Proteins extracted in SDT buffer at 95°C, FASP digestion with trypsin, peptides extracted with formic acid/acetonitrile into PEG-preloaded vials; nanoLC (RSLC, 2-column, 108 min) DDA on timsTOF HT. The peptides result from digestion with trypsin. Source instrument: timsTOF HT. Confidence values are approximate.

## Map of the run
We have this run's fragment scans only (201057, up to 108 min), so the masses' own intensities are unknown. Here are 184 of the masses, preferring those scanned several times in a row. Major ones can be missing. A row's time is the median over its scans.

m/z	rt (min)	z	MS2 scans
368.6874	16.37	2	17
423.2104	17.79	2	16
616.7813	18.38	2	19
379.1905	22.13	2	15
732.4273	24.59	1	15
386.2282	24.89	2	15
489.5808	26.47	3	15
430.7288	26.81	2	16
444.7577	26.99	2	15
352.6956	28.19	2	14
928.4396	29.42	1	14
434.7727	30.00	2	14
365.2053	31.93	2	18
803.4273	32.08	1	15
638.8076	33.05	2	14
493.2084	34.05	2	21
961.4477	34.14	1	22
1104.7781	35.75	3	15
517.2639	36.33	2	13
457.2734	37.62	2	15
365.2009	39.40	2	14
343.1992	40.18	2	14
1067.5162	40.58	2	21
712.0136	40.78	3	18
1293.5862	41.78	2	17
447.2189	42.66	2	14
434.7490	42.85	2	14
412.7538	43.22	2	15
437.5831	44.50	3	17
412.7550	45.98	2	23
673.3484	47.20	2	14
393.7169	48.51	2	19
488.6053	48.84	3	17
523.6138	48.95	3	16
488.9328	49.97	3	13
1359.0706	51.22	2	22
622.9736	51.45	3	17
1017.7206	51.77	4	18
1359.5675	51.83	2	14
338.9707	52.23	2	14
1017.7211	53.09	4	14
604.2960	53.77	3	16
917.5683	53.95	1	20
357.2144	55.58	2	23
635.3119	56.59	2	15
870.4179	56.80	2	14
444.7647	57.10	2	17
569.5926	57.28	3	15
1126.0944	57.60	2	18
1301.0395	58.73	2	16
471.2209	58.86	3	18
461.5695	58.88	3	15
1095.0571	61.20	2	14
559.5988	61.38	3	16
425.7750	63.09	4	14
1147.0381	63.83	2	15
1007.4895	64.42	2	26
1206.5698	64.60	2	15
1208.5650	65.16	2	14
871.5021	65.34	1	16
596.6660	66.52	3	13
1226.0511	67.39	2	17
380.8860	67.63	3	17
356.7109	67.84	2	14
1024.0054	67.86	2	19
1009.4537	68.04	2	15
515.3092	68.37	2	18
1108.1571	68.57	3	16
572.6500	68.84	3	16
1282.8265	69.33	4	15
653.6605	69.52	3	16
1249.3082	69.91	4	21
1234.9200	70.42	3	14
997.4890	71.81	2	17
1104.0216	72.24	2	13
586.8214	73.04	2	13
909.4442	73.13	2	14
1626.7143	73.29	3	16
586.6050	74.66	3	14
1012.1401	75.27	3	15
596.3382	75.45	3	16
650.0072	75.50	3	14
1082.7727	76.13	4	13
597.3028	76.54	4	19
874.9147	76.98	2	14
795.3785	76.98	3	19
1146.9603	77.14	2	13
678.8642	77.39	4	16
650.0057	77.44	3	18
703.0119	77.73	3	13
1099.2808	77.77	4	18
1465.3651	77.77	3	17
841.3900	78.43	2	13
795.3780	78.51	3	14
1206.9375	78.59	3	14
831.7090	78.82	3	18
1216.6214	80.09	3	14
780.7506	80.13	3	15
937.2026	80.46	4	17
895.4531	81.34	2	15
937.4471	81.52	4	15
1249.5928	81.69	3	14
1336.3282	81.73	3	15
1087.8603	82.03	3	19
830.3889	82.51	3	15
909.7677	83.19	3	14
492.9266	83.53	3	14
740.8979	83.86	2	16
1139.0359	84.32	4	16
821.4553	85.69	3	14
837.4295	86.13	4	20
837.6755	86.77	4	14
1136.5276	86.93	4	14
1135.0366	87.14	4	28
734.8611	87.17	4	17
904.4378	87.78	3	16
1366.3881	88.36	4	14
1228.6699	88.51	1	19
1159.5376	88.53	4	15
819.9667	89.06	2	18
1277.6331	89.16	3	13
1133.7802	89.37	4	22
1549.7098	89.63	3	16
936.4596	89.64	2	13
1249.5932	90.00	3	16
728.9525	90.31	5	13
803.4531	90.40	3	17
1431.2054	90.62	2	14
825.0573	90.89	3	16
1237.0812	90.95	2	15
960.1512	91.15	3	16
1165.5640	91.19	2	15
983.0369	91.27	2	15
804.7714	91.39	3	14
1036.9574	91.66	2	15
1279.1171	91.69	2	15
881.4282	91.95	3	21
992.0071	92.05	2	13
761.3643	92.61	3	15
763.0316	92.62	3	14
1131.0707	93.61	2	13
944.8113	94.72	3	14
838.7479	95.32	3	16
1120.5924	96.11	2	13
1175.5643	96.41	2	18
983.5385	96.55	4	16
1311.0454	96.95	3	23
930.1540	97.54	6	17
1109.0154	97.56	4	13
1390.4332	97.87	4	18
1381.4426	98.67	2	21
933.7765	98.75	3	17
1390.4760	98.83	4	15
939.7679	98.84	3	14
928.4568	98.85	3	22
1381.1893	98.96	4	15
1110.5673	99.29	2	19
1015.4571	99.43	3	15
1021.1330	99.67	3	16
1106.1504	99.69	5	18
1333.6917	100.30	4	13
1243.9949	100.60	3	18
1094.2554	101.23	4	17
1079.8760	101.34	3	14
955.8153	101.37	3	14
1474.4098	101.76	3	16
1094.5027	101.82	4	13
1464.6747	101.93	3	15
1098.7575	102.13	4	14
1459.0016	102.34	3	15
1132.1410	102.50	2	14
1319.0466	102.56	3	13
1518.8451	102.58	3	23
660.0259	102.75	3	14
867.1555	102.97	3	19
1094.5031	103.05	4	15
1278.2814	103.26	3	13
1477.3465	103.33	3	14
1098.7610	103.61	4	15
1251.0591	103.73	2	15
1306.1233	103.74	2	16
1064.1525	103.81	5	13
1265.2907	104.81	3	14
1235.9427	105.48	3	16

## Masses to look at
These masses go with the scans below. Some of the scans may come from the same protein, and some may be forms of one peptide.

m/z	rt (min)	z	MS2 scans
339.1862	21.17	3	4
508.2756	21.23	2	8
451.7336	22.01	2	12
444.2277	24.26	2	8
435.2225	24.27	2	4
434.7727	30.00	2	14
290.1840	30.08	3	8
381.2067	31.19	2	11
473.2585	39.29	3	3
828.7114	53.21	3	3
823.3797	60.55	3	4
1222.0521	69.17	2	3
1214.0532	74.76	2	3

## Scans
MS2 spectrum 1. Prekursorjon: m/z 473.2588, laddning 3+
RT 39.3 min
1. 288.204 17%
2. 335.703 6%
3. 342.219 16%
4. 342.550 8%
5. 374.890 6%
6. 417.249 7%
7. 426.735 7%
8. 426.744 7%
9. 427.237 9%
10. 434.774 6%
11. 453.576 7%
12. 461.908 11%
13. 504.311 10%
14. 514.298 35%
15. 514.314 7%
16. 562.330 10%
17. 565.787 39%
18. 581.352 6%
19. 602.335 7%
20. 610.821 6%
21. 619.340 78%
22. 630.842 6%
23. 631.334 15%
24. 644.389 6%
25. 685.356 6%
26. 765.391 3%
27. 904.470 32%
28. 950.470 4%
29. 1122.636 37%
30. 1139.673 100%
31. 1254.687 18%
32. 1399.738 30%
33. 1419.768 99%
Candidate sequences:
1. YDDRVVRPEIR, firm, 99%
Ions assigned:
1. 288.204 17% = y2
2. 335.703 6% = y5++
3. 342.219 16% = y8+++
4. 342.550 8% = unassigned
5. 374.890 6% = unassigned
6. 417.249 7% = y3
7. 426.735 7% = unassigned
8. 426.744 7% = unassigned
9. 427.237 9% = unassigned
10. 434.774 6% = y7++
11. 453.576 7% = unassigned
12. 461.908 11% = unassigned
13. 504.311 10% = y8-NH3++
14. 514.298 35% = y4
15. 514.314 7% = unassigned
16. 562.330 10% = unassigned
17. 565.787 39% = b9++
18. 581.352 6% = unassigned
19. 602.335 7% = unassigned
20. 610.821 6% = unassigned
21. 619.340 78% = y10-NH3++
22. 630.842 6% = unassigned
23. 631.334 15% = unassigned
24. 644.389 6% = unassigned
25. 685.356 6% = unassigned
26. 765.391 3% = unassigned
27. 904.470 32% = b7
28. 950.470 4% = unassigned
29. 1122.636 37% = y9-NH3
30. 1139.673 100% = y9
31. 1254.687 18% = y10
32. 1399.738 30% = unassigned
33. 1419.768 99% = unassigned

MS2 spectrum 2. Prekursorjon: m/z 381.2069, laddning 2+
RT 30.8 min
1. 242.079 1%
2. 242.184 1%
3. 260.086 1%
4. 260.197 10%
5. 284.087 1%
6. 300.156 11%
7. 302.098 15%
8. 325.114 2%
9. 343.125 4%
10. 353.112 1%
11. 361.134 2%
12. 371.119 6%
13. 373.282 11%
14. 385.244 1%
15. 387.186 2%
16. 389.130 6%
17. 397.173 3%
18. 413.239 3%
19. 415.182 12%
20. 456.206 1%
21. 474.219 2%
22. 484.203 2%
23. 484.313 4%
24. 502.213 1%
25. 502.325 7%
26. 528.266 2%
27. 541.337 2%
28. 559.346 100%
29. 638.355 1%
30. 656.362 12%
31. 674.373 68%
Candidate sequences:
1. SDGEILK, firm, 99%
Ions assigned:
1. 242.079 1% = b3-H2O
2. 242.184 1% = unassigned
3. 260.086 1% = b3
4. 260.197 10% = y2
5. 284.087 1% = internal DGE-H2O
6. 300.156 11% = internal GEI
7. 302.098 15% = internal DGE
8. 325.114 2% = unassigned
9. 343.125 4% = unassigned
10. 353.112 1% = unassigned
11. 361.134 2% = a4
12. 371.119 6% = b4-H2O
13. 373.282 11% = y3
14. 385.244 1% = unassigned
15. 387.186 2% = unassigned
16. 389.130 6% = b4
17. 397.173 3% = unassigned
18. 413.239 3% = internal GEIL
19. 415.182 12% = internal DGEI
20. 456.206 1% = unassigned
21. 474.219 2% = a5
22. 484.203 2% = b5-H2O
23. 484.313 4% = y4-H2O
24. 502.213 1% = b5
25. 502.325 7% = y4
26. 528.266 2% = unassigned
27. 541.337 2% = y5-H2O
28. 559.346 100% = y5
29. 638.355 1% = unassigned
30. 656.362 12% = y6-H2O
31. 674.373 68% = y6

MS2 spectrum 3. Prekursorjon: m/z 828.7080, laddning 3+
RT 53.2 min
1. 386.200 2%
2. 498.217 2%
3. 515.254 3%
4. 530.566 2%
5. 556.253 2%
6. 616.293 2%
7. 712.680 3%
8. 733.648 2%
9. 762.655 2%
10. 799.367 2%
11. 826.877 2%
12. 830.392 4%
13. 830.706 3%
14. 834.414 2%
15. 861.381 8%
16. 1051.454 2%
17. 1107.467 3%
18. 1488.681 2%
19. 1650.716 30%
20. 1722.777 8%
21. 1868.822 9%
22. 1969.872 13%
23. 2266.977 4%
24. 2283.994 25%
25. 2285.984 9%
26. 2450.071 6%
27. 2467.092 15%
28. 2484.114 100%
Candidate sequences:
1. TVANETFAPEGGDM(ox)DIRPYDGGR, fair, 80%
2. something else, speculative, 20%
Ions assigned:
1. 386.200 2% = b4
2. 498.217 2% = b5-NH3
3. 515.254 3% = unassigned
4. 530.566 2% = unassigned
5. 556.253 2% = unassigned
6. 616.293 2% = b6
7. 712.680 3% = unassigned
8. 733.648 2% = unassigned
9. 762.655 2% = unassigned
10. 799.367 2% = unassigned
11. 826.877 2% = unassigned
12. 830.392 4% = unassigned
13. 830.706 3% = unassigned
14. 834.414 2% = unassigned
15. 861.381 8% = y16++
16. 1051.454 2% = unassigned
17. 1107.467 3% = unassigned
18. 1488.681 2% = unassigned
19. 1650.716 30% = y15
20. 1722.777 8% = unassigned
21. 1868.822 9% = y17
22. 1969.872 13% = y18
23. 2266.977 4% = y21-NH3
24. 2283.994 25% = y21
25. 2285.984 9% = unassigned
26. 2450.071 6% = unassigned
27. 2467.092 15% = unassigned
28. 2484.114 100% = precursor

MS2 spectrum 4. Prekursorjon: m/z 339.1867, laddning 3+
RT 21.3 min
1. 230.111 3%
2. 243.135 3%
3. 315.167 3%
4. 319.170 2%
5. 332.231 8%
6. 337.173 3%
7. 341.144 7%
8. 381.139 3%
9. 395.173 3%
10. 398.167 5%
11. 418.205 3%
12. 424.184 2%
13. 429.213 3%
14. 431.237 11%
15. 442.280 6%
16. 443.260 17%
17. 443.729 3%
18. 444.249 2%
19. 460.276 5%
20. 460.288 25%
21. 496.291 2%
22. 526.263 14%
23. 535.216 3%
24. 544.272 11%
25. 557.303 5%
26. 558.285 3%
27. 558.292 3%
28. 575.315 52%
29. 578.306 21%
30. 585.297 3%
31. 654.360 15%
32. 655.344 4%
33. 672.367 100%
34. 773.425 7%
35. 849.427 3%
Candidate sequences:
1. LETPDQGKK, firm, 99%
Ions assigned:
1. 230.111 3% = unassigned
2. 243.135 3% = b2
3. 315.167 3% = unassigned
4. 319.170 2% = unassigned
5. 332.231 8% = y3
6. 337.173 3% = unassigned
7. 341.144 7% = internal PDQ
8. 381.139 3% = unassigned
9. 395.173 3% = unassigned
10. 398.167 5% = internal PDQG
11. 418.205 3% = unassigned
12. 424.184 2% = unassigned
13. 429.213 3% = internal DQGK
14. 431.237 11% = unassigned
15. 442.280 6% = y4-H2O
16. 443.260 17% = y4-NH3
17. 443.729 3% = unassigned
18. 444.249 2% = unassigned
19. 460.276 5% = unassigned
20. 460.288 25% = y4
21. 496.291 2% = unassigned
22. 526.263 14% = internal PDQGK
23. 535.216 3% = unassigned
24. 544.272 11% = unassigned
25. 557.303 5% = y5-H2O
26. 558.285 3% = y5-NH3
27. 558.292 3% = unassigned
28. 575.315 52% = y5
29. 578.306 21% = unassigned
30. 585.297 3% = unassigned
31. 654.360 15% = y6-H2O
32. 655.344 4% = y6-NH3
33. 672.367 100% = y6
34. 773.425 7% = y7
35. 849.427 3% = unassigned

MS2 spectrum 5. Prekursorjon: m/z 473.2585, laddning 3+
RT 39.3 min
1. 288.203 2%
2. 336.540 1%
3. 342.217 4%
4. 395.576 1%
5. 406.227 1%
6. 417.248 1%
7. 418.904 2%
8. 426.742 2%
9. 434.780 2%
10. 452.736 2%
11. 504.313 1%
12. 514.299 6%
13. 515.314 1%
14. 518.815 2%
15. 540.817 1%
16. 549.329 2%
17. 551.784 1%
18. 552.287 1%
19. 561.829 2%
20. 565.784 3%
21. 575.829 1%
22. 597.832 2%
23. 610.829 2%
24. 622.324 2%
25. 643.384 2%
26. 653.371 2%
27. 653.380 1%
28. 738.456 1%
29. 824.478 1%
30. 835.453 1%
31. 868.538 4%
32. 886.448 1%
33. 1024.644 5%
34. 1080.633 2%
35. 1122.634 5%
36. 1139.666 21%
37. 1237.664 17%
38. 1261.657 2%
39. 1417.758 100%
The same precursor as scan 1 and at about the same time. Shared peaks include that scan's b9++, y2, y3, y4, y7++, y8+++ and y9.
Candidate sequences:
1. YDDRVVRPEIR, firm, 99%
Ions assigned:
1. 288.203 2% = y2
2. 336.540 1% = unassigned
3. 342.217 4% = y8+++
4. 395.576 1% = unassigned
5. 406.227 1% = unassigned
6. 417.248 1% = y3
7. 418.904 2% = y10+++
8. 426.742 2% = unassigned
9. 434.780 2% = y7++
10. 452.736 2% = b7++
11. 504.313 1% = y8-NH3++
12. 514.299 6% = y4
13. 515.314 1% = unassigned
14. 518.815 2% = unassigned
15. 540.817 1% = unassigned
16. 549.329 2% = unassigned
17. 551.784 1% = unassigned
18. 552.287 1% = unassigned
19. 561.829 2% = y9-NH3++
20. 565.784 3% = b9++
21. 575.829 1% = unassigned
22. 597.832 2% = unassigned
23. 610.829 2% = unassigned
24. 622.324 2% = b10++
25. 643.384 2% = unassigned
26. 653.371 2% = y5-NH3
27. 653.380 1% = unassigned
28. 738.456 1% = unassigned
29. 824.478 1% = unassigned
30. 835.453 1% = unassigned
31. 868.538 4% = y7
32. 886.448 1% = b7-H2O
33. 1024.644 5% = y8
34. 1080.633 2% = unassigned
35. 1122.634 5% = y9-NH3
36. 1139.666 21% = y9
37. 1237.664 17% = y10-NH3
38. 1261.657 2% = unassigned
39. 1417.758 100% = precursor

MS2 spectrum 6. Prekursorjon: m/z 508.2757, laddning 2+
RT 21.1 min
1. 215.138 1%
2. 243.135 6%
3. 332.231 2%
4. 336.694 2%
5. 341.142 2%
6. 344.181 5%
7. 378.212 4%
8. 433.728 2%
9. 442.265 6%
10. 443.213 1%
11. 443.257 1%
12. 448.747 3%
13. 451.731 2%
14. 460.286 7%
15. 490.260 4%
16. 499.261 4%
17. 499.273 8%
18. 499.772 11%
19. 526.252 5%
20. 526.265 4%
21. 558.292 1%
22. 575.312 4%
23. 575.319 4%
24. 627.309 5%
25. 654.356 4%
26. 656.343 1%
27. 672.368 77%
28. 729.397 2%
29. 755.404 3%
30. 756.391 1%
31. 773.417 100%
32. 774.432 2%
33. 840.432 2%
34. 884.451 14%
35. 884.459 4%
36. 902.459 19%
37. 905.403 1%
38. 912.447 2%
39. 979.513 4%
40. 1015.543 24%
Same neutral mass as scan 4, at another charge and at about the same time. Shared peaks include scan 4's b2, y3, y4, y5, y6 and y7.
Candidate sequences:
1. LETPDQGKK, firm, 99%
Ions assigned:
1. 215.138 1% = a2
2. 243.135 6% = b2
3. 332.231 2% = y3
4. 336.694 2% = y6++
5. 341.142 2% = unassigned
6. 344.181 5% = b3
7. 378.212 4% = y7-H2O++
8. 433.728 2% = unassigned
9. 442.265 6% = unassigned
10. 443.213 1% = y8-NH3++
11. 443.257 1% = y4-NH3
12. 448.747 3% = unassigned
13. 451.731 2% = y8++
14. 460.286 7% = y4
15. 490.260 4% = unassigned
16. 499.261 4% = unassigned
17. 499.273 8% = precursor-H2O++
18. 499.772 11% = unassigned
19. 526.252 5% = unassigned
20. 526.265 4% = internal PDQGK
21. 558.292 1% = y5-NH3
22. 575.312 4% = y5
23. 575.319 4% = unassigned
24. 627.309 5% = unassigned
25. 654.356 4% = y6-H2O
26. 656.343 1% = unassigned
27. 672.368 77% = y6
28. 729.397 2% = unassigned
29. 755.404 3% = y7-H2O
30. 756.391 1% = y7-NH3
31. 773.417 100% = y7
32. 774.432 2% = unassigned
33. 840.432 2% = unassigned
34. 884.451 14% = y8-H2O
35. 884.459 4% = unassigned
36. 902.459 19% = y8
37. 905.403 1% = unassigned
38. 912.447 2% = unassigned
39. 979.513 4% = unassigned
40. 1015.543 24% = precursor

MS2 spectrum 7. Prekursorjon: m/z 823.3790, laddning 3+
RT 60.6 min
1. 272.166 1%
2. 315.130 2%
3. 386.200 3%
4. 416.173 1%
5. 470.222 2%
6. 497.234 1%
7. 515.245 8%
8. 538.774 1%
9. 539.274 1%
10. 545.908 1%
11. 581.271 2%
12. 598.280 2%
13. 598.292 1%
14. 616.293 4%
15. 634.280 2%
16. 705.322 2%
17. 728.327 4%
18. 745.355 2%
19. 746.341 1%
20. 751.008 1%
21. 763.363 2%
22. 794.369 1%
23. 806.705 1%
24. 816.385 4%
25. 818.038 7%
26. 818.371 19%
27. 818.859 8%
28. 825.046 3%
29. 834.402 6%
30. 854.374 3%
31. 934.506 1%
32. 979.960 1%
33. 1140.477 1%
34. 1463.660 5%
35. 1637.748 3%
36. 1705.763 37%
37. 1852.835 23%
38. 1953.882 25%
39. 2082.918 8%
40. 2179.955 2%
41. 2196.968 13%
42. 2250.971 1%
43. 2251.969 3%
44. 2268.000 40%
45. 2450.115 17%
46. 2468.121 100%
Candidate sequences:
1. TVANETFAPEGGDMDIRPYDGGR, good, 90%
Ions assigned:
1. 272.166 1% = b3
2. 315.130 2% = internal ANE
3. 386.200 3% = b4
4. 416.173 1% = unassigned
5. 470.222 2% = unassigned
6. 497.234 1% = b5-H2O
7. 515.245 8% = b5
8. 538.774 1% = unassigned
9. 539.274 1% = unassigned
10. 545.908 1% = unassigned
11. 581.271 2% = y10-H2O++
12. 598.280 2% = b6-H2O
13. 598.292 1% = unassigned
14. 616.293 4% = b6
15. 634.280 2% = unassigned
16. 705.322 2% = unassigned
17. 728.327 4% = unassigned
18. 745.355 2% = b7-H2O
19. 746.341 1% = b7-NH3
20. 751.008 1% = unassigned
21. 763.363 2% = b7
22. 794.369 1% = unassigned
23. 806.705 1% = unassigned
24. 816.385 4% = b8-H2O
25. 818.038 7% = unassigned
26. 818.371 19% = unassigned
27. 818.859 8% = unassigned
28. 825.046 3% = unassigned
29. 834.402 6% = b8
30. 854.374 3% = unassigned
31. 934.506 1% = unassigned
32. 979.960 1% = unassigned
33. 1140.477 1% = unassigned
34. 1463.660 5% = unassigned
35. 1637.748 3% = unassigned
36. 1705.763 37% = y16
37. 1852.835 23% = y17
38. 1953.882 25% = y18
39. 2082.918 8% = y19
40. 2179.955 2% = b20
41. 2196.968 13% = y20
42. 2250.971 1% = y21-NH3
43. 2251.969 3% = y21-NH3 M+1
44. 2268.000 40% = y21
45. 2450.115 17% = unassigned
46. 2468.121 100% = precursor

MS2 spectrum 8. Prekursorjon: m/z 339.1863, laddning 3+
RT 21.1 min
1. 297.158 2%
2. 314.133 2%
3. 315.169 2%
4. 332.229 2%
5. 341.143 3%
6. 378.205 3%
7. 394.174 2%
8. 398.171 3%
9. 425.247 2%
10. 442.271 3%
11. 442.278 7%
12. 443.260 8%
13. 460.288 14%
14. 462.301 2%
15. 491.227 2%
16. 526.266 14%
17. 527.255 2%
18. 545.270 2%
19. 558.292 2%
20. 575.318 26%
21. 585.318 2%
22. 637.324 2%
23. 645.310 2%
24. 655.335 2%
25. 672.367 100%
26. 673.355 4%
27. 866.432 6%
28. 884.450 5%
Same neutral mass as scan 6, at another charge and at about the same time. Shared peaks include that scan's y3, y4, y5 and y6.
Candidate sequences:
1. LETPDQGKK, firm, 99%
Ions assigned:
1. 297.158 2% = unassigned
2. 314.133 2% = internal TPD
3. 315.169 2% = unassigned
4. 332.229 2% = y3
5. 341.143 3% = internal PDQ
6. 378.205 3% = y7-H2O++
7. 394.174 2% = unassigned
8. 398.171 3% = unassigned
9. 425.247 2% = unassigned
10. 442.271 3% = unassigned
11. 442.278 7% = y4-H2O
12. 443.260 8% = y4-NH3
13. 460.288 14% = y4
14. 462.301 2% = unassigned
15. 491.227 2% = unassigned
16. 526.266 14% = internal PDQGK
17. 527.255 2% = unassigned
18. 545.270 2% = unassigned
19. 558.292 2% = y5-NH3
20. 575.318 26% = y5
21. 585.318 2% = unassigned
22. 637.324 2% = unassigned
23. 645.310 2% = unassigned
24. 655.335 2% = y6-NH3
25. 672.367 100% = y6
26. 673.355 4% = unassigned
27. 866.432 6% = unassigned
28. 884.450 5% = y8-H2O

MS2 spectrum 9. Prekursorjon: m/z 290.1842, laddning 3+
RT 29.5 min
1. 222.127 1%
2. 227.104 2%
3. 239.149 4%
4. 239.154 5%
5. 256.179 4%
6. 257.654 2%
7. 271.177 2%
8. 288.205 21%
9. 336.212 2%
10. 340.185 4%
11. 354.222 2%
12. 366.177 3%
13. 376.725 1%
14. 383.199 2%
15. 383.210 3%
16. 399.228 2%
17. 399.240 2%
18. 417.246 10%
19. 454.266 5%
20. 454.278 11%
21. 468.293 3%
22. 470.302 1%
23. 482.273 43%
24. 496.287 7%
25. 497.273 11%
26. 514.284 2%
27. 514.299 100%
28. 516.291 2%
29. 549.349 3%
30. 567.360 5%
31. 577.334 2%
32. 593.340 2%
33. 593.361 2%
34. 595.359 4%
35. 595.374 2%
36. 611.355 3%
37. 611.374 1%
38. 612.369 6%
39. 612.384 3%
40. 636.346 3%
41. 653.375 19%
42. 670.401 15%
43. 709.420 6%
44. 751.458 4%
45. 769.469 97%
Relative to scan 5, the neutral mass is about 549.22 Da lighter. Shared peaks include that scan's y2, y3 and y4.
Candidate sequences:
1. VVRPEIR, firm, 99%
Ions assigned:
1. 222.127 1% = unassigned
2. 227.104 2% = internal PE
3. 239.149 4% = unassigned
4. 239.154 5% = unassigned
5. 256.179 4% = internal VR
6. 257.654 2% = y4++
7. 271.177 2% = y2-NH3
8. 288.205 21% = y2
9. 336.212 2% = unassigned
10. 340.185 4% = internal PEI
11. 354.222 2% = unassigned
12. 366.177 3% = unassigned
13. 376.725 1% = y6-NH3++
14. 383.199 2% = unassigned
15. 383.210 3% = unassigned
16. 399.228 2% = unassigned
17. 399.240 2% = y3-H2O
18. 417.246 10% = y3
19. 454.266 5% = unassigned
20. 454.278 11% = unassigned
21. 468.293 3% = unassigned
22. 470.302 1% = unassigned
23. 482.273 43% = internal VRPE
24. 496.287 7% = y4-H2O
25. 497.273 11% = y4-NH3
26. 514.284 2% = unassigned
27. 514.299 100% = y4
28. 516.291 2% = unassigned
29. 549.349 3% = unassigned
30. 567.360 5% = unassigned
31. 577.334 2% = unassigned
32. 593.340 2% = unassigned
33. 593.361 2% = unassigned
34. 595.359 4% = unassigned
35. 595.374 2% = unassigned
36. 611.355 3% = unassigned
37. 611.374 1% = unassigned
38. 612.369 6% = unassigned
39. 612.384 3% = unassigned
40. 636.346 3% = unassigned
41. 653.375 19% = y5-NH3
42. 670.401 15% = y5
43. 709.420 6% = unassigned
44. 751.458 4% = y6-H2O
45. 769.469 97% = y6

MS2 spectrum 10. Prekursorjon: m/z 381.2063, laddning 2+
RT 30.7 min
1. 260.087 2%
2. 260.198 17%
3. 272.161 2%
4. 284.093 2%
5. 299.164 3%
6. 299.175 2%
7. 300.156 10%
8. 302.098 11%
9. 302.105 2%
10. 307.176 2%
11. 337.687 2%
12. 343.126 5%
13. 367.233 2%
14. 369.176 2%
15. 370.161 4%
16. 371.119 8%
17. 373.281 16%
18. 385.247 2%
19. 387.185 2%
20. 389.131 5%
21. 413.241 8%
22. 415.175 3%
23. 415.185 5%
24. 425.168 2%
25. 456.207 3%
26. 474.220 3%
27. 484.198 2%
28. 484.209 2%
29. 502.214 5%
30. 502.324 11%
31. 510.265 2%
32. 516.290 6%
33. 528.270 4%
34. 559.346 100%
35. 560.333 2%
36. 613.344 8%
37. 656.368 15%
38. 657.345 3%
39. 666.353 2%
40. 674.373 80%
Same precursor as scan 2 and at about the same time. The peaks in common include that scan's b3, b4, b5, y2, y3, y4, y5 and y6.
Candidate sequences:
1. SDGEILK, firm, 99%
Ions assigned:
1. 260.087 2% = b3
2. 260.198 17% = y2
3. 272.161 2% = unassigned
4. 284.093 2% = unassigned
5. 299.164 3% = unassigned
6. 299.175 2% = unassigned
7. 300.156 10% = internal GEI
8. 302.098 11% = internal DGE
9. 302.105 2% = unassigned
10. 307.176 2% = unassigned
11. 337.687 2% = y6++
12. 343.126 5% = unassigned
13. 367.233 2% = unassigned
14. 369.176 2% = unassigned
15. 370.161 4% = unassigned
16. 371.119 8% = b4-H2O
17. 373.281 16% = y3
18. 385.247 2% = unassigned
19. 387.185 2% = unassigned
20. 389.131 5% = b4
21. 413.241 8% = internal GEIL
22. 415.175 3% = unassigned
23. 415.185 5% = internal DGEI
24. 425.168 2% = unassigned
25. 456.207 3% = unassigned
26. 474.220 3% = a5
27. 484.198 2% = unassigned
28. 484.209 2% = b5-H2O
29. 502.214 5% = b5
30. 502.324 11% = y4
31. 510.265 2% = unassigned
32. 516.290 6% = unassigned
33. 528.270 4% = unassigned
34. 559.346 100% = y5
35. 560.333 2% = unassigned
36. 613.344 8% = unassigned
37. 656.368 15% = y6-H2O
38. 657.345 3% = y6-NH3
39. 666.353 2% = unassigned
40. 674.373 80% = y6

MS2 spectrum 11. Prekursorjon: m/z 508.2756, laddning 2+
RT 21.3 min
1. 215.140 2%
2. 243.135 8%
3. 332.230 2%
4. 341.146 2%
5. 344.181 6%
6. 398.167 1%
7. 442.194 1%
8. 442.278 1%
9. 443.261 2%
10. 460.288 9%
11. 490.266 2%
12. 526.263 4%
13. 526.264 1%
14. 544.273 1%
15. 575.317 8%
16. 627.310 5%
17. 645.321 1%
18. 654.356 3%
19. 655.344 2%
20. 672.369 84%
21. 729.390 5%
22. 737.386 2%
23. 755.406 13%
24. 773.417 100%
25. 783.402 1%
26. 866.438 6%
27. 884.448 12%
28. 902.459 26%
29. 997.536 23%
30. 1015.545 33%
The same precursor as scan 6 and at about the same time. Shared peaks include that scan's b2, b3, y3, y4, y5, y6, y7 and y8.
Candidate sequences:
1. LETPDQGKK, firm, 99%
Ions assigned:
1. 215.140 2% = a2
2. 243.135 8% = b2
3. 332.230 2% = y3
4. 341.146 2% = internal PDQ
5. 344.181 6% = b3
6. 398.167 1% = internal PDQG
7. 442.194 1% = internal TPDQ
8. 442.278 1% = y4-H2O
9. 443.261 2% = y4-NH3
10. 460.288 9% = y4
11. 490.266 2% = unassigned
12. 526.263 4% = internal PDQGK
13. 526.264 1% = unassigned
14. 544.273 1% = unassigned
15. 575.317 8% = y5
16. 627.310 5% = unassigned
17. 645.321 1% = unassigned
18. 654.356 3% = y6-H2O
19. 655.344 2% = y6-NH3
20. 672.369 84% = y6
21. 729.390 5% = unassigned
22. 737.386 2% = unassigned
23. 755.406 13% = y7-H2O
24. 773.417 100% = y7
25. 783.402 1% = unassigned
26. 866.438 6% = unassigned
27. 884.448 12% = y8-H2O
28. 902.459 26% = y8
29. 997.536 23% = unassigned
30. 1015.545 33% = precursor

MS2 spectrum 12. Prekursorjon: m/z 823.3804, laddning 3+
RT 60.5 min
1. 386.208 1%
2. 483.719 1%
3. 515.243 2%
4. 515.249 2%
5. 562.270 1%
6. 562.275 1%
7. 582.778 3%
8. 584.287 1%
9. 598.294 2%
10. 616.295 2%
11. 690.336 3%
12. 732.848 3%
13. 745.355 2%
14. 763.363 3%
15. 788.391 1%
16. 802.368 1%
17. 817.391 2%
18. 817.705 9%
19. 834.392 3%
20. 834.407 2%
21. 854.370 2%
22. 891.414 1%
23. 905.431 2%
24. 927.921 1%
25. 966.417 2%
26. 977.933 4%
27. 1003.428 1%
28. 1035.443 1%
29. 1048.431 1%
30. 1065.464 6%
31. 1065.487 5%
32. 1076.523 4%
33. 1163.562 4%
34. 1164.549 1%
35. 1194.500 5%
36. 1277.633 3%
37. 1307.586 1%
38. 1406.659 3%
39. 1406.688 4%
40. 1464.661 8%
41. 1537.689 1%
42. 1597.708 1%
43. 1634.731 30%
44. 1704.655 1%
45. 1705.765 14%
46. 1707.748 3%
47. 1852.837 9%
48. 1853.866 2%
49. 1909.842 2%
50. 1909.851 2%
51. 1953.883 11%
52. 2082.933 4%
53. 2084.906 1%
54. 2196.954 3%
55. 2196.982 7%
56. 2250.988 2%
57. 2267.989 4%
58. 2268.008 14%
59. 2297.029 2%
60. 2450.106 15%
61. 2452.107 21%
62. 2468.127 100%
Same precursor as scan 7 and at about the same time. Recurring here: that scan's b7, b8, y16, y17, y18, y19, y20 and y21.
Candidate sequences:
1. TVANETFAPEGGDMDIRPYDGGR, good, 90%
Ions assigned:
1. 386.208 1% = b4
2. 483.719 1% = unassigned
3. 515.243 2% = b5
4. 515.249 2% = unassigned
5. 562.270 1% = unassigned
6. 562.275 1% = unassigned
7. 582.778 3% = unassigned
8. 584.287 1% = unassigned
9. 598.294 2% = b6-H2O
10. 616.295 2% = b6
11. 690.336 3% = unassigned
12. 732.848 3% = unassigned
13. 745.355 2% = b7-H2O
14. 763.363 3% = b7
15. 788.391 1% = unassigned
16. 802.368 1% = unassigned
17. 817.391 2% = unassigned
18. 817.705 9% = precursor-NH3+++
19. 834.392 3% = b8
20. 834.407 2% = unassigned
21. 854.370 2% = unassigned
22. 891.414 1% = unassigned
23. 905.431 2% = unassigned
24. 927.921 1% = unassigned
25. 966.417 2% = unassigned
26. 977.933 4% = unassigned
27. 1003.428 1% = unassigned
28. 1035.443 1% = unassigned
29. 1048.431 1% = unassigned
30. 1065.464 6% = unassigned
31. 1065.487 5% = unassigned
32. 1076.523 4% = unassigned
33. 1163.562 4% = unassigned
34. 1164.549 1% = unassigned
35. 1194.500 5% = unassigned
36. 1277.633 3% = unassigned
37. 1307.586 1% = unassigned
38. 1406.659 3% = unassigned
39. 1406.688 4% = unassigned
40. 1464.661 8% = unassigned
41. 1537.689 1% = y14
42. 1597.708 1% = unassigned
43. 1634.731 30% = y15
44. 1704.655 1% = unassigned
45. 1705.765 14% = y16
46. 1707.748 3% = unassigned
47. 1852.837 9% = y17
48. 1853.866 2% = unassigned
49. 1909.842 2% = unassigned
50. 1909.851 2% = unassigned
51. 1953.883 11% = y18
52. 2082.933 4% = y19
53. 2084.906 1% = unassigned
54. 2196.954 3% = y20
55. 2196.982 7% = unassigned
56. 2250.988 2% = y21-NH3
57. 2267.989 4% = unassigned
58. 2268.008 14% = y21
59. 2297.029 2% = unassigned
60. 2450.106 15% = unassigned
61. 2452.107 21% = unassigned
62. 2468.127 100% = precursor

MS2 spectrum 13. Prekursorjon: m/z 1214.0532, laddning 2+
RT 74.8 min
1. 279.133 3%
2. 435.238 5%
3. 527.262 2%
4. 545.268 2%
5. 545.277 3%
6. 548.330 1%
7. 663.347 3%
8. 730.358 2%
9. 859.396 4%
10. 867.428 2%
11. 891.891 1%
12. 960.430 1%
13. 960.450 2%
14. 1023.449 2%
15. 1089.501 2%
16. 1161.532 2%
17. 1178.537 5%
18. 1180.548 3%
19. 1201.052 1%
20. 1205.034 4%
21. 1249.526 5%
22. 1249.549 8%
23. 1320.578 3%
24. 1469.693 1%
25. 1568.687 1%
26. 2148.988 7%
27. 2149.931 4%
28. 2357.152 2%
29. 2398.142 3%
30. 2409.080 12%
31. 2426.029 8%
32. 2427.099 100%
Candidate sequences:
1. AAAMTVANETFAPEGGDMDIRPY, firm, 99%
Ions assigned:
1. 279.133 3% = y2
2. 435.238 5% = y3
3. 527.262 2% = b6-H2O
4. 545.268 2% = unassigned
5. 545.277 3% = b6
6. 548.330 1% = y4
7. 663.347 3% = y5
8. 730.358 2% = b8
9. 859.396 4% = b9
10. 867.428 2% = unassigned
11. 891.891 1% = unassigned
12. 960.430 1% = unassigned
13. 960.450 2% = b10
14. 1023.449 2% = y9
15. 1089.501 2% = b11-H2O
16. 1161.532 2% = b12-NH3
17. 1178.537 5% = b12
18. 1180.548 3% = unassigned
19. 1201.052 1% = unassigned
20. 1205.034 4% = precursor-H2O++
21. 1249.526 5% = unassigned
22. 1249.549 8% = y11
23. 1320.578 3% = y12
24. 1469.693 1% = unassigned
25. 1568.687 1% = y14
26. 2148.988 7% = b21
27. 2149.931 4% = unassigned
28. 2357.152 2% = unassigned
29. 2398.142 3% = unassigned
30. 2409.080 12% = unassigned
31. 2426.029 8% = unassigned
32. 2427.099 100% = precursor

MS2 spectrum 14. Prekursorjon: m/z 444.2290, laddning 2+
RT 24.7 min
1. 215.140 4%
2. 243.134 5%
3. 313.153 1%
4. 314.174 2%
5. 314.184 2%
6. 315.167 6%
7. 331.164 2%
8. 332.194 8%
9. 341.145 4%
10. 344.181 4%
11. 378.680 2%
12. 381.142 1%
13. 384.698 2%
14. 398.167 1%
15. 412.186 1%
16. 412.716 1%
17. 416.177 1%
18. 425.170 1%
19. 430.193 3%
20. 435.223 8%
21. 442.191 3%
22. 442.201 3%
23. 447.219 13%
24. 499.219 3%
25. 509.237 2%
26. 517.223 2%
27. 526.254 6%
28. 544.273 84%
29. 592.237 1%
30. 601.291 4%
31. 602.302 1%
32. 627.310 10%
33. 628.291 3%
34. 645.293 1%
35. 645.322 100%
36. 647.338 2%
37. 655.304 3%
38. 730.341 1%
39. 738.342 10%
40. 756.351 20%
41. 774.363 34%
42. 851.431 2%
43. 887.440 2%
Relative to scan 11, this peptide measures about 128.09 Da lighter. The peaks in common include scan 11's b2 and b3. Shifted by that mass: that scan's y4 to 332.194 (y3 here), y5 to 447.219 (y4 here), y6 to 544.273 (y5 here), y7 to 645.322 (y6 here), y8 to 774.363 (y7 here).
Candidate sequences:
1. LETPDQGK, firm, 99%
Ions assigned:
1. 215.140 4% = a2
2. 243.134 5% = b2
3. 313.153 1% = unassigned
4. 314.174 2% = unassigned
5. 314.184 2% = y3-H2O
6. 315.167 6% = y3-NH3
7. 331.164 2% = unassigned
8. 332.194 8% = y3
9. 341.145 4% = internal PDQ
10. 344.181 4% = b3
11. 378.680 2% = y7-H2O++
12. 381.142 1% = unassigned
13. 384.698 2% = unassigned
14. 398.167 1% = internal PDQG
15. 412.186 1% = unassigned
16. 412.716 1% = unassigned
17. 416.177 1% = unassigned
18. 425.170 1% = unassigned
19. 430.193 3% = y4-NH3
20. 435.223 8% = precursor-H2O++
21. 442.191 3% = internal TPDQ
22. 442.201 3% = unassigned
23. 447.219 13% = y4
24. 499.219 3% = unassigned
25. 509.237 2% = unassigned
26. 517.223 2% = unassigned
27. 526.254 6% = unassigned
28. 544.273 84% = y5
29. 592.237 1% = unassigned
30. 601.291 4% = unassigned
31. 602.302 1% = unassigned
32. 627.310 10% = y6-H2O
33. 628.291 3% = y6-NH3
34. 645.293 1% = unassigned
35. 645.322 100% = y6
36. 647.338 2% = unassigned
37. 655.304 3% = unassigned
38. 730.341 1% = unassigned
39. 738.342 10% = unassigned
40. 756.351 20% = y7-H2O
41. 774.363 34% = y7
42. 851.431 2% = unassigned
43. 887.440 2% = unassigned

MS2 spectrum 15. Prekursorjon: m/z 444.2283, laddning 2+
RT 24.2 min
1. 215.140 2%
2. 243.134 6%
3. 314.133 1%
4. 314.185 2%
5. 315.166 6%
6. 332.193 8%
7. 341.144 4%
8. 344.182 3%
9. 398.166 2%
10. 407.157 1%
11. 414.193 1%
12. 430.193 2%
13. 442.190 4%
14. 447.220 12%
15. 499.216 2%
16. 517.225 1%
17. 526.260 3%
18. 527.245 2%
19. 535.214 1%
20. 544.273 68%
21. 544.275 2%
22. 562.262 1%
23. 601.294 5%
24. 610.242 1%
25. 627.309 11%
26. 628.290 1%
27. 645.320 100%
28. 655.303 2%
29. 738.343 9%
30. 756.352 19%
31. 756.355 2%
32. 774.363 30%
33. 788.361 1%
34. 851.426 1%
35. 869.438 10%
The same precursor as scan 14 and at about the same time. The peaks in common include that scan's b2, b3, y3, y4, y5, y6 and y7.
Candidate sequences:
1. LETPDQGK, firm, 99%
Ions assigned:
1. 215.140 2% = a2
2. 243.134 6% = b2
3. 314.133 1% = internal TPD
4. 314.185 2% = y3-H2O
5. 315.166 6% = y3-NH3
6. 332.193 8% = y3
7. 341.144 4% = internal PDQ
8. 344.182 3% = b3
9. 398.166 2% = internal PDQG
10. 407.157 1% = unassigned
11. 414.193 1% = unassigned
12. 430.193 2% = y4-NH3
13. 442.190 4% = internal TPDQ
14. 447.220 12% = y4
15. 499.216 2% = unassigned
16. 517.225 1% = unassigned
17. 526.260 3% = y5-H2O
18. 527.245 2% = y5-NH3
19. 535.214 1% = unassigned
20. 544.273 68% = y5
21. 544.275 2% = unassigned
22. 562.262 1% = unassigned
23. 601.294 5% = unassigned
24. 610.242 1% = unassigned
25. 627.309 11% = y6-H2O
26. 628.290 1% = y6-NH3
27. 645.320 100% = y6
28. 655.303 2% = unassigned
29. 738.343 9% = unassigned
30. 756.352 19% = y7-H2O
31. 756.355 2% = unassigned
32. 774.363 30% = y7
33. 788.361 1% = unassigned
34. 851.426 1% = unassigned
35. 869.438 10% = unassigned

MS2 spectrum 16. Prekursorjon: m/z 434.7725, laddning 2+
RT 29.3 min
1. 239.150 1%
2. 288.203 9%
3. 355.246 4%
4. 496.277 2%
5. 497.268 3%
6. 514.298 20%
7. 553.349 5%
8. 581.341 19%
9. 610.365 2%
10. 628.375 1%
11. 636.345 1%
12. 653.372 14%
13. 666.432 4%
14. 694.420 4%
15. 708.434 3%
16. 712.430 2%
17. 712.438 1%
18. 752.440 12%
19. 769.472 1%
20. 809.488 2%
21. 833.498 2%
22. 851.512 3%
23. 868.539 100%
Same neutral mass as scan 9, in a different charge state and at about the same time. Recurring here: that scan's y2, y4 and y6.
Candidate sequences:
1. VVRPEIR, good, 90%
Ions assigned:
1. 239.150 1% = unassigned
2. 288.203 9% = y2
3. 355.246 4% = b3
4. 496.277 2% = unassigned
5. 497.268 3% = y4-NH3
6. 514.298 20% = y4
7. 553.349 5% = a5
8. 581.341 19% = b5
9. 610.365 2% = unassigned
10. 628.375 1% = unassigned
11. 636.345 1% = unassigned
12. 653.372 14% = y5-NH3
13. 666.432 4% = a6
14. 694.420 4% = b6
15. 708.434 3% = unassigned
16. 712.430 2% = unassigned
17. 712.438 1% = unassigned
18. 752.440 12% = y6-NH3
19. 769.472 1% = y6
20. 809.488 2% = unassigned
21. 833.498 2% = unassigned
22. 851.512 3% = unassigned
23. 868.539 100% = precursor

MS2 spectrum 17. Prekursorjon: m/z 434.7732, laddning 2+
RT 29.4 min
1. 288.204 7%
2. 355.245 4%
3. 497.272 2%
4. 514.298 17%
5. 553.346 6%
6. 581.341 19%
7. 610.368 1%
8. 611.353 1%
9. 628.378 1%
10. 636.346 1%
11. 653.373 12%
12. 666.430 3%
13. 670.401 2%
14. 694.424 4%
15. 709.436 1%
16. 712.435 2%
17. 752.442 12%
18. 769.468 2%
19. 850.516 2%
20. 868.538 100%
Same neutral mass as scan 9, in a different charge state and at about the same time. The peaks in common include scan 9's y2, y4, y5 and y6.
Candidate sequences:
1. VVRPEIR, firm, 98%
Ions assigned:
1. 288.204 7% = y2
2. 355.245 4% = b3
3. 497.272 2% = y4-NH3
4. 514.298 17% = y4
5. 553.346 6% = a5
6. 581.341 19% = b5
7. 610.368 1% = unassigned
8. 611.353 1% = unassigned
9. 628.378 1% = unassigned
10. 636.346 1% = unassigned
11. 653.373 12% = y5-NH3
12. 666.430 3% = a6
13. 670.401 2% = y5
14. 694.424 4% = b6
15. 709.436 1% = unassigned
16. 712.435 2% = unassigned
17. 752.442 12% = y6-NH3
18. 769.468 2% = y6
19. 850.516 2% = unassigned
20. 868.538 100% = precursor

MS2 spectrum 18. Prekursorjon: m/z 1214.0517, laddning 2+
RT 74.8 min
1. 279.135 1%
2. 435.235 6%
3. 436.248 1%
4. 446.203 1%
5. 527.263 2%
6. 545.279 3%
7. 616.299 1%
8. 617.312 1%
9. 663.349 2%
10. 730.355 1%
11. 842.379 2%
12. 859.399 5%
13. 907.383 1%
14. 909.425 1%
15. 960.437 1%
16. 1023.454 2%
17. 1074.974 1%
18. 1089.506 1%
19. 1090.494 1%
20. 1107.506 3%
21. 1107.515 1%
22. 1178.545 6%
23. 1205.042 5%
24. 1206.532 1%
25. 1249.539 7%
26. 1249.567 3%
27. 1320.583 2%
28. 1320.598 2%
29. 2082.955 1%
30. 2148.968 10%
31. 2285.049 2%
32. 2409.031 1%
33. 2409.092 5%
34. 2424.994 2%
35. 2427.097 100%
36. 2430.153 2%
The same precursor as scan 13 and at about the same time. Recurring here: scan 13's b12, b21, y2, y3, y5, y9, y11 and y12.
Candidate sequences:
1. AAAMTVANETFAPEGGDMDIRPY, firm, 99%
Ions assigned:
1. 279.135 1% = y2
2. 435.235 6% = y3
3. 436.248 1% = unassigned
4. 446.203 1% = b5
5. 527.263 2% = b6-H2O
6. 545.279 3% = b6
7. 616.299 1% = unassigned
8. 617.312 1% = unassigned
9. 663.349 2% = y5
10. 730.355 1% = b8
11. 842.379 2% = b9-NH3
12. 859.399 5% = b9
13. 907.383 1% = unassigned
14. 909.425 1% = y7
15. 960.437 1% = b10
16. 1023.454 2% = y9
17. 1074.974 1% = b21++
18. 1089.506 1% = b11-H2O
19. 1090.494 1% = b11-NH3
20. 1107.506 3% = y20++
21. 1107.515 1% = b11
22. 1178.545 6% = b12
23. 1205.042 5% = precursor-H2O++
24. 1206.532 1% = unassigned
25. 1249.539 7% = y11
26. 1249.567 3% = unassigned
27. 1320.583 2% = y12
28. 1320.598 2% = unassigned
29. 2082.955 1% = y19
30. 2148.968 10% = b21
31. 2285.049 2% = y21
32. 2409.031 1% = unassigned
33. 2409.092 5% = unassigned
34. 2424.994 2% = unassigned
35. 2427.097 100% = precursor
36. 2430.153 2% = unassigned

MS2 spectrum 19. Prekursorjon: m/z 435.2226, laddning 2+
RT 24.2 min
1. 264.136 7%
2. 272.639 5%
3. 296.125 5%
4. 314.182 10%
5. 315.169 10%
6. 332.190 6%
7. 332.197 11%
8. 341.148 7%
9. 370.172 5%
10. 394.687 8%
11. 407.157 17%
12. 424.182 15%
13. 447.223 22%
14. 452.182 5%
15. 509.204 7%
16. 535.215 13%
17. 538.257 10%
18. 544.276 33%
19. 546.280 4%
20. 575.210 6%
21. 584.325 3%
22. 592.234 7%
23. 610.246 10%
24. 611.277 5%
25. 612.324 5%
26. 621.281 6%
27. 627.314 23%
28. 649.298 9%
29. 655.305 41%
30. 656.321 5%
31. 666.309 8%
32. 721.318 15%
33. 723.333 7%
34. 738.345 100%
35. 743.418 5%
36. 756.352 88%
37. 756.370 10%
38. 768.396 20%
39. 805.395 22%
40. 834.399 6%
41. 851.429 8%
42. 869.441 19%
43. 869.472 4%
Against scan 15, the neutral mass is about 18.01 Da lighter. Shared peaks include scan 15's y3, y4 and y5. Moved by the same mass: scan 15's y6 to 627.314, y7 to 756.352.
Candidate sequences:
1. LET(-h2o)PDQGK, good, 85%
2. something else, speculative, 15%
Ions assigned:
1. 264.136 7% = unassigned
2. 272.639 5% = y5++
3. 296.125 5% = internal T(-h2o)PD
4. 314.182 10% = y3-H2O
5. 315.169 10% = y3-NH3
6. 332.190 6% = y3
7. 332.197 11% = unassigned
8. 341.148 7% = internal PDQ
9. 370.172 5% = y7-NH3++
10. 394.687 8% = unassigned
11. 407.157 17% = unassigned
12. 424.182 15% = internal T(-h2o)PDQ
13. 447.223 22% = y4
14. 452.182 5% = unassigned
15. 509.204 7% = unassigned
16. 535.215 13% = unassigned
17. 538.257 10% = b5
18. 544.276 33% = y5
19. 546.280 4% = unassigned
20. 575.210 6% = unassigned
21. 584.325 3% = unassigned
22. 592.234 7% = unassigned
23. 610.246 10% = unassigned
24. 611.277 5% = unassigned
25. 612.324 5% = unassigned
26. 621.281 6% = unassigned
27. 627.314 23% = y6
28. 649.298 9% = unassigned
29. 655.305 41% = unassigned
30. 656.321 5% = unassigned
31. 666.309 8% = b6
32. 721.318 15% = unassigned
33. 723.333 7% = b7
34. 738.345 100% = y7-H2O
35. 743.418 5% = unassigned
36. 756.352 88% = y7
37. 756.370 10% = unassigned
38. 768.396 20% = unassigned
39. 805.395 22% = unassigned
40. 834.399 6% = unassigned
41. 851.429 8% = unassigned
42. 869.441 19% = precursor
43. 869.472 4% = unassigned

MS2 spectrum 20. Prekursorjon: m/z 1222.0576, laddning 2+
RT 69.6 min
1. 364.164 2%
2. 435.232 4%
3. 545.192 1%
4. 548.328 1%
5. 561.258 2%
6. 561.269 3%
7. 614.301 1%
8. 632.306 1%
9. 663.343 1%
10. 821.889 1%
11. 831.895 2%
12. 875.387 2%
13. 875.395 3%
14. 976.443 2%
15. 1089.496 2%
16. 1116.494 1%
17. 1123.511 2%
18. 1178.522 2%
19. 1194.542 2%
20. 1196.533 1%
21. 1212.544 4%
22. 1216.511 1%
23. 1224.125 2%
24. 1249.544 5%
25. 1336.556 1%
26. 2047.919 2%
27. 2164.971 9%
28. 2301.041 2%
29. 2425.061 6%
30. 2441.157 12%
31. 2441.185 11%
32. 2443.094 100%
Against scan 13, the neutral mass is about 16.01 Da heavier. Recurring here: scan 13's y3, y4, y5 and y11. Moved by the same mass: that scan's b9 to 875.395, b10 to 976.443, b12 to 1194.542, b21 to 2164.971.
Candidate sequences:
1. AAAM(ox)TVANETFAPEGGDMDIRPY, firm, 99%
Ions assigned:
1. 364.164 2% = unassigned
2. 435.232 4% = y3
3. 545.192 1% = unassigned
4. 548.328 1% = y4
5. 561.258 2% = unassigned
6. 561.269 3% = b6
7. 614.301 1% = b7-H2O
8. 632.306 1% = b7
9. 663.343 1% = y5
10. 821.889 1% = unassigned
11. 831.895 2% = unassigned
12. 875.387 2% = unassigned
13. 875.395 3% = b9
14. 976.443 2% = b10
15. 1089.496 2% = unassigned
16. 1116.494 1% = unassigned
17. 1123.511 2% = b11
18. 1178.522 2% = unassigned
19. 1194.542 2% = b12
20. 1196.533 1% = unassigned
21. 1212.544 4% = unassigned
22. 1216.511 1% = unassigned
23. 1224.125 2% = unassigned
24. 1249.544 5% = y11
25. 1336.556 1% = unassigned
26. 2047.919 2% = unassigned
27. 2164.971 9% = b21
28. 2301.041 2% = y21
29. 2425.061 6% = unassigned
30. 2441.157 12% = unassigned
31. 2441.185 11% = unassigned
32. 2443.094 100% = precursor

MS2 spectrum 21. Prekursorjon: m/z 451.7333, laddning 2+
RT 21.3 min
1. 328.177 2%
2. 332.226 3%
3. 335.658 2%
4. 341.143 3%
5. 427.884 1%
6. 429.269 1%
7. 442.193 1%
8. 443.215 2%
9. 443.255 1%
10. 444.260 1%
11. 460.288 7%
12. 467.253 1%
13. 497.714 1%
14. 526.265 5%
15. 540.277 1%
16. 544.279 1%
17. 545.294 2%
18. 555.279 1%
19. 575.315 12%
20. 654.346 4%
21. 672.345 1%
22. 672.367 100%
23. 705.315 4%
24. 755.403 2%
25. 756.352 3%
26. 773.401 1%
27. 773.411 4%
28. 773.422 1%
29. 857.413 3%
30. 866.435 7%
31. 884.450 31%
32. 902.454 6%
Relative to scan 11, the neutral mass is about 113.08 Da lighter. Shared peaks include that scan's y3, y4, y5, y6 and y7.
Candidate sequences:
1. ETPDQGKK, firm, 99%
Ions assigned:
1. 328.177 2% = y6-NH3++
2. 332.226 3% = y3
3. 335.658 2% = unassigned
4. 341.143 3% = internal PDQ
5. 427.884 1% = unassigned
6. 429.269 1% = unassigned
7. 442.193 1% = internal TPDQ
8. 443.215 2% = precursor-NH3++
9. 443.255 1% = unassigned
10. 444.260 1% = unassigned
11. 460.288 7% = y4
12. 467.253 1% = unassigned
13. 497.714 1% = unassigned
14. 526.265 5% = internal PDQGK
15. 540.277 1% = unassigned
16. 544.279 1% = unassigned
17. 545.294 2% = unassigned
18. 555.279 1% = unassigned
19. 575.315 12% = y5
20. 654.346 4% = unassigned
21. 672.345 1% = unassigned
22. 672.367 100% = y6
23. 705.315 4% = unassigned
24. 755.403 2% = y7-H2O
25. 756.352 3% = b7
26. 773.401 1% = unassigned
27. 773.411 4% = y7
28. 773.422 1% = unassigned
29. 857.413 3% = unassigned
30. 866.435 7% = unassigned
31. 884.450 31% = unassigned
32. 902.454 6% = precursor

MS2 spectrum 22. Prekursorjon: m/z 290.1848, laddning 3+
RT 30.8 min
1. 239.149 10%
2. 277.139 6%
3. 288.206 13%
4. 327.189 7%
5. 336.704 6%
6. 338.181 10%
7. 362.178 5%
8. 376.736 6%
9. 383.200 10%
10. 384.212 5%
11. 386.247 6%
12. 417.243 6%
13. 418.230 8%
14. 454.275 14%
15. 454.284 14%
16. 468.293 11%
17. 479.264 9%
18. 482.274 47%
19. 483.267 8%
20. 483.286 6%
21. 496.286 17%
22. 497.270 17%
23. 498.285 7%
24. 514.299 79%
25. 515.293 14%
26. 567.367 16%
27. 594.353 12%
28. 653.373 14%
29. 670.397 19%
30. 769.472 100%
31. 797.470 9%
The same neutral mass as scan 17, at another charge. Recurring here: that scan's y2, y4, y5 and y6.
Candidate sequences:
1. VVRPEIR, firm, 98%
Ions assigned:
1. 239.149 10% = unassigned
2. 277.139 6% = unassigned
3. 288.206 13% = y2
4. 327.189 7% = y5-NH3++
5. 336.704 6% = unassigned
6. 338.181 10% = unassigned
7. 362.178 5% = unassigned
8. 376.736 6% = unassigned
9. 383.200 10% = unassigned
10. 384.212 5% = unassigned
11. 386.247 6% = unassigned
12. 417.243 6% = y3
13. 418.230 8% = unassigned
14. 454.275 14% = unassigned
15. 454.284 14% = unassigned
16. 468.293 11% = unassigned
17. 479.264 9% = unassigned
18. 482.274 47% = internal VRPE
19. 483.267 8% = unassigned
20. 483.286 6% = unassigned
21. 496.286 17% = y4-H2O
22. 497.270 17% = y4-NH3
23. 498.285 7% = unassigned
24. 514.299 79% = y4
25. 515.293 14% = unassigned
26. 567.367 16% = unassigned
27. 594.353 12% = unassigned
28. 653.373 14% = y5-NH3
29. 670.397 19% = y5
30. 769.472 100% = y6
31. 797.470 9% = unassigned

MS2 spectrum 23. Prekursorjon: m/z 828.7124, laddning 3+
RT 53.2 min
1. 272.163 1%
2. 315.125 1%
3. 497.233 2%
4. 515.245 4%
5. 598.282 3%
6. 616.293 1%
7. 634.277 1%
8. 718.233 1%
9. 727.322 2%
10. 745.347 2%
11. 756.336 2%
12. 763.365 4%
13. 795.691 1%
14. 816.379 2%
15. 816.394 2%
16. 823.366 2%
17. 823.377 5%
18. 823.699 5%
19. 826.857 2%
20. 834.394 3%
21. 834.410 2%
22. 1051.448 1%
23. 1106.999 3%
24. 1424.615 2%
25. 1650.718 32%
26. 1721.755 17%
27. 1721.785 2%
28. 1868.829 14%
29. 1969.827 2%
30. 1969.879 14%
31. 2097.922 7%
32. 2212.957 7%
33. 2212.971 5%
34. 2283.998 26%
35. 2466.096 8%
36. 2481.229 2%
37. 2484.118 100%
Relative to scan 12, the neutral mass is about 16.00 Da heavier. Recurring here: scan 12's b5, b6, b7 and b8. Shifted by that mass: scan 12's y15 to 1650.718, y16 to 1721.755, y17 to 1868.829, y18 to 1969.879, y20 to 2212.957.
Candidate sequences:
1. TVANETFAPEGGDM(ox)DIRPYDGGR, good, 85%
2. something else, speculative, 15%
Ions assigned:
1. 272.163 1% = b3
2. 315.125 1% = unassigned
3. 497.233 2% = b5-H2O
4. 515.245 4% = b5
5. 598.282 3% = y10++
6. 616.293 1% = b6
7. 634.277 1% = unassigned
8. 718.233 1% = unassigned
9. 727.322 2% = unassigned
10. 745.347 2% = b7-H2O
11. 756.336 2% = unassigned
12. 763.365 4% = b7
13. 795.691 1% = unassigned
14. 816.379 2% = unassigned
15. 816.394 2% = b8-H2O
16. 823.366 2% = unassigned
17. 823.377 5% = unassigned
18. 823.699 5% = unassigned
19. 826.857 2% = unassigned
20. 834.394 3% = b8
21. 834.410 2% = unassigned
22. 1051.448 1% = unassigned
23. 1106.999 3% = y20++
24. 1424.615 2% = y13
25. 1650.718 32% = y15
26. 1721.755 17% = y16
27. 1721.785 2% = unassigned
28. 1868.829 14% = y17
29. 1969.827 2% = unassigned
30. 1969.879 14% = y18
31. 2097.922 7% = unassigned
32. 2212.957 7% = y20
33. 2212.971 5% = unassigned
34. 2283.998 26% = y21
35. 2466.096 8% = unassigned
36. 2481.229 2% = unassigned
37. 2484.118 100% = precursor

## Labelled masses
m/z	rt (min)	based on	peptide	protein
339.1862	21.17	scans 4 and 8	LETPDQGKK	Internal (Core) protein (A0A6M4B765)
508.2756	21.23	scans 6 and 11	LETPDQGKK	Internal (Core) protein (A0A6M4B765)
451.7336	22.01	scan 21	ETPDQGKK	Internal (Core) protein (A0A6M4B765)
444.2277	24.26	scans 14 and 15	LETPDQGK	Internal (Core) protein (A0A6M4B765)
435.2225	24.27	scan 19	LET(-h2o)PDQGK	Internal (Core) protein (A0A6M4B765)
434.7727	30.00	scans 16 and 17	VVRPEIR	Internal (Core) protein (A0A6M4B765)
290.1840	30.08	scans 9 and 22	VVRPEIR	Internal (Core) protein (A0A6M4B765)
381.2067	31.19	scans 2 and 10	SDGEILK	Internal (Core) protein (A0A6M4B765)
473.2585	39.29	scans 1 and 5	YDDRVVRPEIR	Internal (Core) protein (A0A6M4B765)
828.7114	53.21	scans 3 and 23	TVANETFAPEGGDM(ox)DIRPYDGGR	Internal (Core) protein (A0A6M4B765)
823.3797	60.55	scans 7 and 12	TVANETFAPEGGDMDIRPYDGGR	Internal (Core) protein (A0A6M4B765)
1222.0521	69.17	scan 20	AAAM(ox)TVANETFAPEGGDMDIRPY	Internal (Core) protein (A0A6M4B765)
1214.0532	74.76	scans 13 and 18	AAAMTVANETFAPEGGDMDIRPY	Internal (Core) protein (A0A6M4B765)

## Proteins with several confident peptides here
- Scans 1, 2, 4, 5, 6, 7, 8, 9, 10, 11, 12, 13, 14, 15, 16, 17, 18, 19, 20, 21, 22 and 23: 8 peptides of Internal (Core) protein (A0A6M4B765, Pseudomonas phage Epa15). These scans cover residues 613-648, 658-668 and 677-683 of its 858 residues. Scan 3 may belong here too.